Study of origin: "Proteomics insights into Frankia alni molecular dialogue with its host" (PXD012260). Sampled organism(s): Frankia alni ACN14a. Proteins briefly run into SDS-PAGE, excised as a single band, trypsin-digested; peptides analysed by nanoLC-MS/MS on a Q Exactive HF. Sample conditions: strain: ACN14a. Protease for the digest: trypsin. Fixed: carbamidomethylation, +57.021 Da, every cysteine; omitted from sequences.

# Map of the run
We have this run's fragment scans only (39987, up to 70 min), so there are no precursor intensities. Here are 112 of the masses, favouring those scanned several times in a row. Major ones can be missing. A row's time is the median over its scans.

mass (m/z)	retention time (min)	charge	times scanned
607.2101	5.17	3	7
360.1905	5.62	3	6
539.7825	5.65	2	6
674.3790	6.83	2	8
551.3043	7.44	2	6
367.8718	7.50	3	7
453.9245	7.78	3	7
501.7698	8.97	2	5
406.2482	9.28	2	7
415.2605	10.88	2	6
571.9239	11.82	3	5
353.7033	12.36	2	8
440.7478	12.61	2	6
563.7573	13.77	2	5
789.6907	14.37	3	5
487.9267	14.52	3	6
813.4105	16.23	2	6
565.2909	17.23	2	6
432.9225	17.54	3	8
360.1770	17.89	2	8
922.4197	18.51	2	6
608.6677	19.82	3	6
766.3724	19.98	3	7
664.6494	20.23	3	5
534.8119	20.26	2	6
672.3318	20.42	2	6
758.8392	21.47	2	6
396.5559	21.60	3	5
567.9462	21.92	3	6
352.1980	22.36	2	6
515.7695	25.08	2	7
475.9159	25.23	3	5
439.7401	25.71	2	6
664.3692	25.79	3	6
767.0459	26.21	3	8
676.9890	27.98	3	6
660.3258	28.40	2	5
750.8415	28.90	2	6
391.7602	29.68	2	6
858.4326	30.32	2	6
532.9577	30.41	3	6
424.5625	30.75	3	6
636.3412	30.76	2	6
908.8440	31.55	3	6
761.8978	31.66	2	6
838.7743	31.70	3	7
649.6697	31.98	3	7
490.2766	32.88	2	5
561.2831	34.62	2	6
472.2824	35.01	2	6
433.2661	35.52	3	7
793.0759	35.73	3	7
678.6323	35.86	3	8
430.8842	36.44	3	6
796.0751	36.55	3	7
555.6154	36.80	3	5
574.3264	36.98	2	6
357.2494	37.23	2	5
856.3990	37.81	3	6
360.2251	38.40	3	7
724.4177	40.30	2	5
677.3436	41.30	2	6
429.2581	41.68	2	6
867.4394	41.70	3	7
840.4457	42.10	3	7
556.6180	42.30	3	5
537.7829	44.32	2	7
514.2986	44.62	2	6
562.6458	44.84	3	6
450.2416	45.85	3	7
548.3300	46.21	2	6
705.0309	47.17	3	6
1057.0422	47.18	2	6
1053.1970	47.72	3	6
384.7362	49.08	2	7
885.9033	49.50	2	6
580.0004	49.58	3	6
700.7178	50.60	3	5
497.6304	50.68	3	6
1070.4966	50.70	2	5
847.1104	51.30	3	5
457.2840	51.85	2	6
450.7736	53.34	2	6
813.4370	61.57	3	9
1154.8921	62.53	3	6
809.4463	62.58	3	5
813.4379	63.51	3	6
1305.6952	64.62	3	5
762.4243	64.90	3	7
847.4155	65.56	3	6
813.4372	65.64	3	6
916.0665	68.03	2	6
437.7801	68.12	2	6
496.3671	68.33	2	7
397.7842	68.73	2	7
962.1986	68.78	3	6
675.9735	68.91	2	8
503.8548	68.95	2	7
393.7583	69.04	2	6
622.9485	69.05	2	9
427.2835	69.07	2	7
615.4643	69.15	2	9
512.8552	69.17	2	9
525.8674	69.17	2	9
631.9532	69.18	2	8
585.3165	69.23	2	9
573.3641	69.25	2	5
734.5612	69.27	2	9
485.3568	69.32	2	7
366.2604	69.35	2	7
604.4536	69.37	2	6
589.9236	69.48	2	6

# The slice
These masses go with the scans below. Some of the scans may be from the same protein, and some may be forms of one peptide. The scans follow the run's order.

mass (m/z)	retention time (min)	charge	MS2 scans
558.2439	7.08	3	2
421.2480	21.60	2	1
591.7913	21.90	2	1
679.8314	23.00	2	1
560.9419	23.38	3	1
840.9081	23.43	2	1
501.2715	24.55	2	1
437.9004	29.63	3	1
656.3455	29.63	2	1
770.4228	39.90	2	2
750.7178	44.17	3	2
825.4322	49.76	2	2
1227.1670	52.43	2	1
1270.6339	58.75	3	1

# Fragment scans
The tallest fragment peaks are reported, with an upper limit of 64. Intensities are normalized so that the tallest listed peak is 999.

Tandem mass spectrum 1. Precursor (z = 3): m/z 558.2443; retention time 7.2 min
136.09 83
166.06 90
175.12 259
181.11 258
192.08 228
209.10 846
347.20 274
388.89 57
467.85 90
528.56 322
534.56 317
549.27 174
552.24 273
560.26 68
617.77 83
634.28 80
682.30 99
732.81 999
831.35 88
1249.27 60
Possible peptides:
- AHTEDRVDDGDDTAR 99%
Fragment matches: 175.12 y1, 181.11 a2, 209.10 b2, 347.20 y3, 534.56 y14 3+, 552.24 prec-H2O 3+, 617.77 y11 2+, 634.28 y6, 682.30 y12 2+, 732.81 y13 2+

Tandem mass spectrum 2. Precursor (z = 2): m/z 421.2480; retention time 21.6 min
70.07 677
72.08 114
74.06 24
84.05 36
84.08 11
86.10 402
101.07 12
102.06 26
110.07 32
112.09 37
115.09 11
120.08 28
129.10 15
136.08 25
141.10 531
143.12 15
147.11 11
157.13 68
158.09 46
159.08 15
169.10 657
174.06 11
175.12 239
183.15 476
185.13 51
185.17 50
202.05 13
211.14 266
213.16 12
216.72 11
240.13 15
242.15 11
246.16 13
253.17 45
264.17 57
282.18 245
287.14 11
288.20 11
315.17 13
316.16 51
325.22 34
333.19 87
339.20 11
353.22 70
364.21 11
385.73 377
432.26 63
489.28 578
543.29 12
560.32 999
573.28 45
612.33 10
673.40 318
Possible peptides:
- APLAGVSAR 99%
Fragment matches: 70.07 imm. P, 72.08 imm. V, 86.10 imm. L/I, 112.09 imm. R-NH3, 141.10 a2, 157.13 internal-LA-CO, 158.09 y1-NH3, 159.08 internal-SA, 169.10 b2, 175.12 y1, 183.15 internal-PL-CO, 185.13 internal-LA, 211.14 internal-PL, 242.15 internal-LAG, 246.16 y2, 264.17 b3-H2O, 282.18 b3, 316.16 y3-NH3, 325.22 a4, 333.19 y3, 339.20 internal-PLAG, 353.22 b4, 385.73 y8 2+, 432.26 y4, 489.28 y5, 543.29 y6-NH3, 560.32 y6, 673.40 y7

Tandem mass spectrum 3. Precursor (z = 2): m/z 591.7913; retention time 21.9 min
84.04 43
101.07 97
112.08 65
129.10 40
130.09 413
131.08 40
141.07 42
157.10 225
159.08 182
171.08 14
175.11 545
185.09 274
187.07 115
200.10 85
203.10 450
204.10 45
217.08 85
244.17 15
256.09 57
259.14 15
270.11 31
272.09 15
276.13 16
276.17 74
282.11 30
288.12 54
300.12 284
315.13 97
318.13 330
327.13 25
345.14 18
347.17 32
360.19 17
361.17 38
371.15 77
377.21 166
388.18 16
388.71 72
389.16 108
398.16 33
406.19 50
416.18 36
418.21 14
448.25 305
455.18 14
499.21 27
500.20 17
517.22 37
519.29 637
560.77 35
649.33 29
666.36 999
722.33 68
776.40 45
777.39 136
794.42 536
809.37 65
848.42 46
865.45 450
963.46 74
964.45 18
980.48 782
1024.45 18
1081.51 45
Possible peptides:
- TTDAQFAATTR 99%
Fragment matches: 84.04 imm. Q-NH3, 101.07 imm. Q, 159.08 internal-DA-CO, 175.11 a2, 185.09 b2-H2O, 187.07 internal-DA, 200.10 internal-AQ, 203.10 b2, 217.08 internal-TD, 259.14 y2-NH3, 270.11 internal-TDA-H2O, 276.13 internal-QF, 276.17 y2, 288.12 internal-TDA, 300.12 b3-H2O, 315.13 internal-DAQ, 318.13 b3, 347.17 internal-AQF, 360.19 y3-NH3, 361.17 a4, 371.15 b4-H2O, 377.21 y3, 388.71 y7-H2O 2+, 389.16 b4, 416.18 internal-TDAQ, 418.21 internal-AQFA, 448.25 y4, 499.21 b5-H2O, 500.20 b5-NH3, 517.22 b5, 519.29 y5, 649.33 y6-NH3, 666.36 y6, 776.40 y7-H2O, 777.39 y7-NH3, 794.42 y7, 848.42 y8-NH3, 865.45 y8, 980.48 y9

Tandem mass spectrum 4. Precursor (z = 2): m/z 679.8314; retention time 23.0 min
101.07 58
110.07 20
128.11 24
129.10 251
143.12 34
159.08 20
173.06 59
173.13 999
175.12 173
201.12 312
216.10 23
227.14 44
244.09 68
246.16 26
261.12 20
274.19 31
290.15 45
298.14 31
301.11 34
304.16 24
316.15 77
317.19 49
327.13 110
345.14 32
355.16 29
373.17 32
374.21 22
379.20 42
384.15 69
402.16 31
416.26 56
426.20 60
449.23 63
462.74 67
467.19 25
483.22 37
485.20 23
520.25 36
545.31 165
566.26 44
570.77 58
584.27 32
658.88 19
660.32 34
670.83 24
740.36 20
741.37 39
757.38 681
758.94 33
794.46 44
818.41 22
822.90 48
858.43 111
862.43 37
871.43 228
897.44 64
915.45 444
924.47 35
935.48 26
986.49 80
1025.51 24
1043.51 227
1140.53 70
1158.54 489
Possible peptides:
- TVDGAGTPDEVAAR 99%
Fragment matches: 159.08 internal-GT, 173.06 internal-DG, 173.13 a2, 175.12 y1, 201.12 b2, 244.09 internal-DGA, 246.16 y2, 298.14 b3-H2O, 301.11 internal-DGAG, 316.15 b3, 317.19 y3, 355.16 b4-H2O, 373.17 b4, 379.20 y7 2+, 416.26 y4, 426.20 b5-H2O, 449.23 y9-H2O 2+, 483.22 b6-H2O, 545.31 y5, 570.77 y12-H2O 2+, 584.27 b7-H2O, 670.83 prec-H2O 2+, 740.36 y7-NH3, 757.38 y7, 858.43 y8, 897.44 y9-H2O, 915.45 y9, 986.49 y10, 1025.51 y11-H2O, 1043.51 y11, 1140.53 y12-H2O, 1158.54 y12

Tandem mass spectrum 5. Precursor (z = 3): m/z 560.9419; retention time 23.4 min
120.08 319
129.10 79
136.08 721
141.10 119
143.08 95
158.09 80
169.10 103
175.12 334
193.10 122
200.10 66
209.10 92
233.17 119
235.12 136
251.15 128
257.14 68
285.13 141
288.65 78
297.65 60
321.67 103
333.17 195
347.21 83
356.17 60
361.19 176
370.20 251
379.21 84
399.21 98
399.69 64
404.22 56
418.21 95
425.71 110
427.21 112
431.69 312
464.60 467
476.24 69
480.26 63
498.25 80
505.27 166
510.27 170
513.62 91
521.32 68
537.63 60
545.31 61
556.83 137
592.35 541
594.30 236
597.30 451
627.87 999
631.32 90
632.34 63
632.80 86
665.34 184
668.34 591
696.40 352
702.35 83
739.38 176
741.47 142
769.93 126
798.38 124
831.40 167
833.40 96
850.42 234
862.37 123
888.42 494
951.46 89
Possible peptides:
- HLQTNAQGYASYTAR 99%
Fragment matches: 136.08 imm. Y, 158.09 y1-NH3, 175.12 y1, 200.10 internal-AQ, 251.15 b2, 288.65 b5-H2O 2+, 297.65 b5 2+, 333.17 b6 2+, 347.21 y3, 379.21 b3, 425.71 b8 2+, 480.26 b4, 510.27 y4, 594.30 b5, 597.30 y5, 665.34 b6, 668.34 y6, 831.40 y7, 833.40 b8-NH3, 850.42 b8, 888.42 y8

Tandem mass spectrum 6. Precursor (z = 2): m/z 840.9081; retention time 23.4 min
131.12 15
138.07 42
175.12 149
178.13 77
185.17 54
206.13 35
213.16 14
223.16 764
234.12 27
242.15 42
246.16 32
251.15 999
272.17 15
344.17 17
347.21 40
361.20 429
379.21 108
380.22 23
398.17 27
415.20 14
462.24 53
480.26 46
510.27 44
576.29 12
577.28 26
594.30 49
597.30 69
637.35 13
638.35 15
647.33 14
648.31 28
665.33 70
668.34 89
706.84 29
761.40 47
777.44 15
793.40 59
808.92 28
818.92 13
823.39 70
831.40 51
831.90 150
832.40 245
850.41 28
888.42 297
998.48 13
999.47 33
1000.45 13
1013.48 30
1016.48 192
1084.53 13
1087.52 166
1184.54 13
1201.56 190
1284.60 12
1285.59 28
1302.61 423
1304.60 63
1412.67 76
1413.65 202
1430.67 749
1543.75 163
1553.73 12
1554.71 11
Same neutral mass as scan 5, in a different charge state and at about the same time. Shared peaks include that scan's b8, y1, y3, y4, y5, y6, y7 and y8.
Possible peptides:
- HLQTNAQGYASYTAR 99%
Fragment matches: 175.12 y1, 223.16 a2, 242.15 internal-LQ, 246.16 y2, 251.15 b2, 347.21 y3, 361.20 b3-H2O, 379.21 b3, 415.20 internal-QTNA, 462.24 b4-H2O, 480.26 b4, 510.27 y4, 576.29 b5-H2O, 577.28 b5-NH3, 594.30 b5, 597.30 y5, 637.35 a6, 647.33 b6-H2O, 648.31 b6-NH3, 665.33 b6, 668.34 y6, 706.84 y13-H2O 2+, 793.40 b7, 831.40 y7, 831.90 prec-H2O 2+, 832.40 prec-NH3 2+, 850.41 b8, 888.42 y8, 998.48 y9-H2O, 999.47 y9-NH3, 1013.48 b9, 1016.48 y9, 1084.53 b10, 1087.52 y10, 1184.54 y11-NH3, 1201.56 y11, 1284.60 y12-H2O, 1285.59 y12-NH3, 1302.61 y12, 1412.67 y13-H2O, 1413.65 y13-NH3, 1430.67 y13, 1543.75 y14

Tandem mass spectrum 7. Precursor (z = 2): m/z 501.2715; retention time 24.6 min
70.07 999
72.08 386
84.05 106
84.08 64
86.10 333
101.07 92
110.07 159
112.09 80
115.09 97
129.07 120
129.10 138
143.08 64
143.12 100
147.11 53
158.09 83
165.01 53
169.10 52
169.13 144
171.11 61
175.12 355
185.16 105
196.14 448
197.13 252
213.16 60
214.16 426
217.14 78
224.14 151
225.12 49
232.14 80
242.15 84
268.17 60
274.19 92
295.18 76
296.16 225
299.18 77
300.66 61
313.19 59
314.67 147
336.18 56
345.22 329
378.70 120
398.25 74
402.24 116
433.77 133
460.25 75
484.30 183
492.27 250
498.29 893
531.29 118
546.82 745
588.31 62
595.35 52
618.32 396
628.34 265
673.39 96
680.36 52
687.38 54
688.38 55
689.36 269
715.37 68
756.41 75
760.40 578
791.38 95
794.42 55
Possible peptides:
- QIAAGTDLGR 99%
Fragment matches: 84.05 imm. Q-NH3, 86.10 imm. L/I, 101.07 a1, 112.09 imm. R-NH3, 158.09 y1-NH3, 175.12 y1, 214.16 a2, 224.14 b2-H2O, 225.12 b2-NH3, 232.14 y2, 242.15 b2, 295.18 b3-H2O, 296.16 b3-NH3, 300.66 y6-H2O 2+, 313.19 b3, 336.18 y7-H2O 2+, 345.22 y3, 460.25 y4, 492.27 prec-H2O 2+, 618.32 y6, 689.36 y7, 760.40 y8

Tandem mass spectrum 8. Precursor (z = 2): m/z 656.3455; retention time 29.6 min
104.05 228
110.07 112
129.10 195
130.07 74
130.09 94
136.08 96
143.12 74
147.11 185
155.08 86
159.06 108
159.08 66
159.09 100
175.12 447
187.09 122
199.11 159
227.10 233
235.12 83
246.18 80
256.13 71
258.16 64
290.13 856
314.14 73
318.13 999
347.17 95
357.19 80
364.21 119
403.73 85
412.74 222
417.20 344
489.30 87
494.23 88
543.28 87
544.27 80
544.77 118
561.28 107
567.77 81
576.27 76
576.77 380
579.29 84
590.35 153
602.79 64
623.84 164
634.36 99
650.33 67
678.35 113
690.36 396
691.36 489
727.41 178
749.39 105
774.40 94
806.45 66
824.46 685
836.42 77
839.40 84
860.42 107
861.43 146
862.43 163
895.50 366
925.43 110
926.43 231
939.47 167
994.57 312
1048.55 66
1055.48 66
Possible peptides:
- MWVAPHTGSVVK 99%
Fragment matches: 104.05 imm. M, 110.07 imm. H, 129.10 y1-H2O, 130.09 y1-NH3, 147.11 y1, 159.08 internal-TG, 159.09 imm. W, 235.12 internal-PH, 246.18 y2, 290.13 a2, 318.13 b2, 364.21 y7 2+, 403.73 y8-H2O 2+, 412.74 y8 2+, 417.20 b3, 489.30 y5, 579.29 internal-PHTGSV, 590.35 y6, 727.41 y7, 806.45 y8-H2O, 824.46 y8, 895.50 y9, 994.57 y10

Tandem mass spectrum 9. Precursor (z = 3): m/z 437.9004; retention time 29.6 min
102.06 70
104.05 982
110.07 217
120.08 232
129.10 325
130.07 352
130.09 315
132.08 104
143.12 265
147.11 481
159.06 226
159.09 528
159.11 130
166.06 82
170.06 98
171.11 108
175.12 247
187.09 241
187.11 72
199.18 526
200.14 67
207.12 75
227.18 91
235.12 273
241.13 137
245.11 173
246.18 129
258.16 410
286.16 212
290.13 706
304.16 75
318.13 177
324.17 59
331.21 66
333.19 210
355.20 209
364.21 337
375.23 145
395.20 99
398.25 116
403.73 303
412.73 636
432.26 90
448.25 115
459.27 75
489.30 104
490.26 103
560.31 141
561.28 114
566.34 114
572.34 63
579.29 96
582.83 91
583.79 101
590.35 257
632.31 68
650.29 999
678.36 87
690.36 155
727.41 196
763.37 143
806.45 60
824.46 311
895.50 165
Same neutral mass as scan 8, in a different charge state and at about the same time. Recurring here: scan 8's y2, y5, y6, y7, y7 2+, y8, y8 2+ and y9.
Possible peptides:
- MWVAPHTGSVVK 99%
Fragment matches: 104.05 imm. M, 110.07 imm. H, 129.10 y1-H2O, 130.09 y1-NH3, 143.12 internal-VA-CO, 147.11 y1, 159.09 imm. W, 159.11 internal-SV-CO, 171.11 internal-VA, 187.11 internal-SV, 207.12 internal-PH-CO, 235.12 internal-PH, 246.18 y2, 258.16 internal-WV-CO, 286.16 internal-WV, 290.13 a2, 318.13 b2, 355.20 y7-H2O 2+, 364.21 y7 2+, 403.73 y8-H2O 2+, 412.73 y8 2+, 448.25 y9 2+, 489.30 y5, 572.34 y6-H2O, 579.29 internal-PHTGSV, 590.35 y6, 727.41 y7, 806.45 y8-H2O, 824.46 y8, 895.50 y9
Probable co-eluting peptide: LRQPAWTQVGR/3 at m/z 437.91, with 175.12 y1, 331.21 y3, 398.25 b3, 459.27 y4, 560.31 y5, 566.34 b5

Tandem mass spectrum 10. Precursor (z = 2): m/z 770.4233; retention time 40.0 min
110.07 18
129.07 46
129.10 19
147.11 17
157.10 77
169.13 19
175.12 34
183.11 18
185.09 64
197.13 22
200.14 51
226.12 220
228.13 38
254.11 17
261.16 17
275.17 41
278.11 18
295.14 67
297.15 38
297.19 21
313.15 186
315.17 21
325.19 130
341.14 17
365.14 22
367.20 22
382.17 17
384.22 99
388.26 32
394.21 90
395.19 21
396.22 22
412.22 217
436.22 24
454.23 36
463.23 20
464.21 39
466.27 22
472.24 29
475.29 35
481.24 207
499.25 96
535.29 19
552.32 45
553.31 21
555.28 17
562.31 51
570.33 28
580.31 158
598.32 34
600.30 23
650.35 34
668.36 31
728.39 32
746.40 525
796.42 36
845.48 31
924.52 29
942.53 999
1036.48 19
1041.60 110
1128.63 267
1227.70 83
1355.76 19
Possible peptides:
- SPQVSVPVPSSSIGAK 99%
Fragment matches: 129.07 internal-GA, 129.10 y1-H2O, 147.11 y1, 157.10 a2, 169.13 internal-VP-CO, 185.09 b2, 197.13 internal-VP, 200.14 y2-H2O, 226.12 internal-PQ, 228.13 internal-QV, 275.17 y3, 295.14 b3-H2O, 297.15 internal-QVS-H2O, 313.15 b3, 315.17 internal-QVS, 325.19 internal-PQV, 384.22 a4, 388.26 y4, 394.21 b4-H2O, 395.19 b4-NH3, 412.22 b4, 472.24 internal-PSSSI, 475.29 y5, 481.24 b5-H2O, 499.25 b5, 555.28 internal-PVPSSS, 580.31 b6-H2O, 598.32 b6, 728.39 y8-H2O, 746.40 y8, 845.48 y9, 924.52 y10-H2O, 942.53 y10, 1041.60 y11, 1128.63 y12, 1227.70 y13, 1355.76 y14

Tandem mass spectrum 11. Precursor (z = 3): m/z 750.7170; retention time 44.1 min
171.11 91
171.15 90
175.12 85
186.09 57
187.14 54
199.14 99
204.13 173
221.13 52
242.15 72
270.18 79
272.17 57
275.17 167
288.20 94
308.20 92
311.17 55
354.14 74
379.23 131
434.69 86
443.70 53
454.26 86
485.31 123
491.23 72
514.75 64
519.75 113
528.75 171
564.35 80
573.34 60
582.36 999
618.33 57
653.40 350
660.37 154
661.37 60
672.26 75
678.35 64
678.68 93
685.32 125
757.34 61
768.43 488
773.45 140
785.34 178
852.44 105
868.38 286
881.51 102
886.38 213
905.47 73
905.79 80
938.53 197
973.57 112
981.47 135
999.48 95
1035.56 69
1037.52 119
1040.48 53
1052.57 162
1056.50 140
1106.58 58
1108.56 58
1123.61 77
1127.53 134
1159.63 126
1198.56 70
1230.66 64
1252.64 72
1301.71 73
Possible peptides:
- SEHSSSGLTLGAANGLDAPPLAGK 99%
Fragment matches: 171.11 internal-GL, 186.09 internal-AN, 204.13 y2, 242.15 internal-LGA, 275.17 y3, 308.20 internal-PPL, 354.14 b3, 379.23 internal-APPL, 434.69 b9-H2O 2+, 443.70 b9 2+, 485.31 y5, 491.23 b10-H2O 2+, 519.75 b11-H2O 2+, 528.75 b11 2+, 582.36 y6, 653.40 y7, 672.26 b7, 685.32 b15 2+, 768.43 y8, 785.34 b8, 868.38 b9-H2O, 881.51 y9, 886.38 b9, 938.53 y10, 981.47 b10-H2O, 999.48 b10, 1035.56 y11-NH3, 1052.57 y11, 1056.50 b11, 1106.58 y12-NH3, 1123.61 y12, 1127.53 b12, 1198.56 b13

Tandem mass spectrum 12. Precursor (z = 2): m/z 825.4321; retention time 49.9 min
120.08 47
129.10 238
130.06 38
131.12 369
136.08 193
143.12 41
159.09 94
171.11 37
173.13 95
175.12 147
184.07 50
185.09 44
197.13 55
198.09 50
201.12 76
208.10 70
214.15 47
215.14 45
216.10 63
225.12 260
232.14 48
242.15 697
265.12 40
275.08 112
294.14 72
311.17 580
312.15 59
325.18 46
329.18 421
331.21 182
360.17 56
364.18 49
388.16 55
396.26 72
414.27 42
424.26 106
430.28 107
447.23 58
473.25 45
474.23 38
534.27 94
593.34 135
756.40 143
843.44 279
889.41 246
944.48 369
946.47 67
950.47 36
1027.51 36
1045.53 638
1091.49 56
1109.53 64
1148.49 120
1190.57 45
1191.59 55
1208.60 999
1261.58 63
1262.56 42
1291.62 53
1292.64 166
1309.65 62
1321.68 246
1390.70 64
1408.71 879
Possible peptides:
- LQSIYTTSYYVGRV 99%
Fragment matches: 136.08 imm. Y, 173.13 internal-SI-CO, 198.09 internal-QS-H2O, 201.12 internal-SI, 214.15 a2, 216.10 internal-QS, 225.12 b2-NH3, 242.15 b2, 265.12 internal-YT, 311.17 b3-H2O, 312.15 b3-NH3, 329.18 b3, 331.21 y3, 364.18 internal-SIY, 424.26 b4-H2O, 430.28 y4, 593.34 y5, 756.40 y6, 843.44 y7, 944.48 y8, 1045.53 y9, 1208.60 y10, 1321.68 y11, 1390.70 y12-H2O, 1408.71 y12

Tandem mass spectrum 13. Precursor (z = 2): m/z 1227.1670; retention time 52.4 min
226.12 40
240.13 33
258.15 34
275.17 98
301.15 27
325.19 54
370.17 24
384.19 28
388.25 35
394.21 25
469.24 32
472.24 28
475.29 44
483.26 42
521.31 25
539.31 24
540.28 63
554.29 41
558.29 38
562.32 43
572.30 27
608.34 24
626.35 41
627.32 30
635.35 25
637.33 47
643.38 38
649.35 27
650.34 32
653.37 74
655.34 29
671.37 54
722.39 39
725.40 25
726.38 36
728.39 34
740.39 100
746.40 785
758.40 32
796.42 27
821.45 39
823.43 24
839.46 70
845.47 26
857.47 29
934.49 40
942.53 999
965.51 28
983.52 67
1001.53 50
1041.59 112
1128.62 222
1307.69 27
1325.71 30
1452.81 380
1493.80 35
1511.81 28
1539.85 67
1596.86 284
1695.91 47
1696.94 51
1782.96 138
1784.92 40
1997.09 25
Relative to scan 10, this peptide measures about 913.49 Da heavier. Recurring here: that scan's y3, y4, y5, y8, y9, y10, y11 and y12. Moved by the same mass: scan 10's b4 to 1325.71 (b15 here), b6 to 1511.81 (b17 here).
Possible peptides:
- LGSLSGGVSVGSPQVSVPVPSSSIGAK 99%
Fragment matches: 226.12 internal-PQ, 240.13 b3-H2O, 258.15 b3, 275.17 y3, 301.15 internal-SGGV, 325.19 internal-PQV, 370.17 internal-GSPQ, 388.25 y4, 472.24 internal-PSSSI, 475.29 y5, 554.29 b7-H2O, 562.32 y6, 572.30 b7, 608.34 internal-PQVSVP, 643.38 a8, 649.35 y7, 653.37 b8-H2O, 671.37 b8, 728.39 y8-H2O, 740.39 b9-H2O, 746.40 y8, 758.40 b9, 839.46 b10-H2O, 845.47 y9, 857.47 b10, 942.53 y10, 983.52 b12-H2O, 1001.53 b12, 1041.59 y11, 1128.62 y12, 1307.69 b15-H2O, 1325.71 b15, 1452.81 y15, 1493.80 b17-H2O, 1511.81 b17, 1539.85 y16, 1596.86 y17, 1695.91 y18, 1782.96 y19

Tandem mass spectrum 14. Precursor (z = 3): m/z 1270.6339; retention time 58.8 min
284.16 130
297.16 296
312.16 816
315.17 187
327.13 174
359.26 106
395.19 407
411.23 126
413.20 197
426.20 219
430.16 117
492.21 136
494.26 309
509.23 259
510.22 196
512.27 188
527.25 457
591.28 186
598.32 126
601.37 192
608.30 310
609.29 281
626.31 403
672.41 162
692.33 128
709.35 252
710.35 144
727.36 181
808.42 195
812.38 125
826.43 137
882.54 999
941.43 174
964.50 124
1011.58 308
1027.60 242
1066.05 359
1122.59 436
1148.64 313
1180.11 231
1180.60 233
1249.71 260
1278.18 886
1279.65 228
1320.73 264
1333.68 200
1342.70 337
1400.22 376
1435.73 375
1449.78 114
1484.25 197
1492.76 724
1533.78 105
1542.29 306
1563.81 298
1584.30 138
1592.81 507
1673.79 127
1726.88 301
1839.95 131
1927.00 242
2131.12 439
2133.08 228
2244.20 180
Possible peptides:
- VTNPDVTVNADEPVDIGFSLYNEATHEPLANQLVK 99%
Fragment matches: 297.16 b3-H2O, 312.16 internal-PDV, 315.17 b3, 327.13 internal-NPD, 359.26 y3, 395.19 b4-NH3, 411.23 internal-EPLA, 413.20 internal-PDVT, 426.20 internal-NPDV, 430.16 internal-NADE, 509.23 b5-H2O, 510.22 b5-NH3, 512.27 internal-PDVTV, 527.25 b5, 598.32 a6, 601.37 y5, 608.30 b6-H2O, 609.29 b6-NH3, 626.31 b6, 672.41 y6, 709.35 b7-H2O, 710.35 b7-NH3, 727.36 b7, 808.42 b8-H2O, 826.43 b8, 882.54 y8, 1011.58 y9, 1066.05 y19 2+, 1122.59 y20 2+, 1148.64 y10, 1180.11 y21 2+, 1249.71 y11, 1278.18 y23 2+, 1320.73 y12, 1333.68 y24-H2O 2+, 1342.70 y24 2+, 1400.22 y25 2+, 1435.73 y26 2+, 1449.78 y13, 1484.25 y27-NH3 2+, 1492.76 y27 2+, 1533.78 y28-NH3 2+, 1542.29 y28 2+, 1563.81 y14, 1584.30 y29-NH3 2+, 1592.81 y29 2+, 1726.88 y15, 1839.95 y16, 1927.00 y17, 2131.12 y19, 2244.20 y20

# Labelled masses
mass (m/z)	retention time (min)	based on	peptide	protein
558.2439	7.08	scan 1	AHTEDRVDDGDDTAR	adk
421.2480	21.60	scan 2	APLAGVSAR	Peptidase (Q0RSY9)
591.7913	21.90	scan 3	TTDAQFAATTR	Peptidase (Q0RSY9)
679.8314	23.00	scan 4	TVDGAGTPDEVAAR	adk
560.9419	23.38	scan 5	HLQTNAQGYASYTAR	Peptidase (Q0RSY9)
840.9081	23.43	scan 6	HLQTNAQGYASYTAR	Peptidase (Q0RSY9)
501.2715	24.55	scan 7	QIAAGTDLGR	adk
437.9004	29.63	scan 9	MWVAPHTGSVVK	Peptidase (Q0RSY9)
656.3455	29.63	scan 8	MWVAPHTGSVVK	Peptidase (Q0RSY9)
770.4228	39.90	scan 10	SPQVSVPVPSSSIGAK	Peptidase (Q0RSY9)
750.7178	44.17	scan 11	SEHSSSGLTLGAANGLDAPPLAGK	Peptidase (Q0RSY9)
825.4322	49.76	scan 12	LQSIYTTSYYVGRV	Peptidase (Q0RSY9)
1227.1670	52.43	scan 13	LGSLSGGVSVGSPQVSVPVPSSSIGAK	Peptidase (Q0RSY9)
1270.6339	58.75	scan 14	VTNPDVTVNADEPVDIGFSLYNEATHEPLANQLVK	Peptidase (Q0RSY9)

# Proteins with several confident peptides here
- Scans 1, 4 and 7: 3 peptides of Adenylate kinase (adk, Q0RFY5). These scans cover residues 38-47, 129-143 and 168-181 of its 198 residues.
- Scans 2, 3, 5, 6, 8, 9, 10, 11, 12, 13 and 14: 9 peptides of Peptidase (FRAAL0640, Q0RSY9). These scans cover residues 47-70, 77-111, 125-139, 174-209, 252-262 and 294-319 of its 319 residues.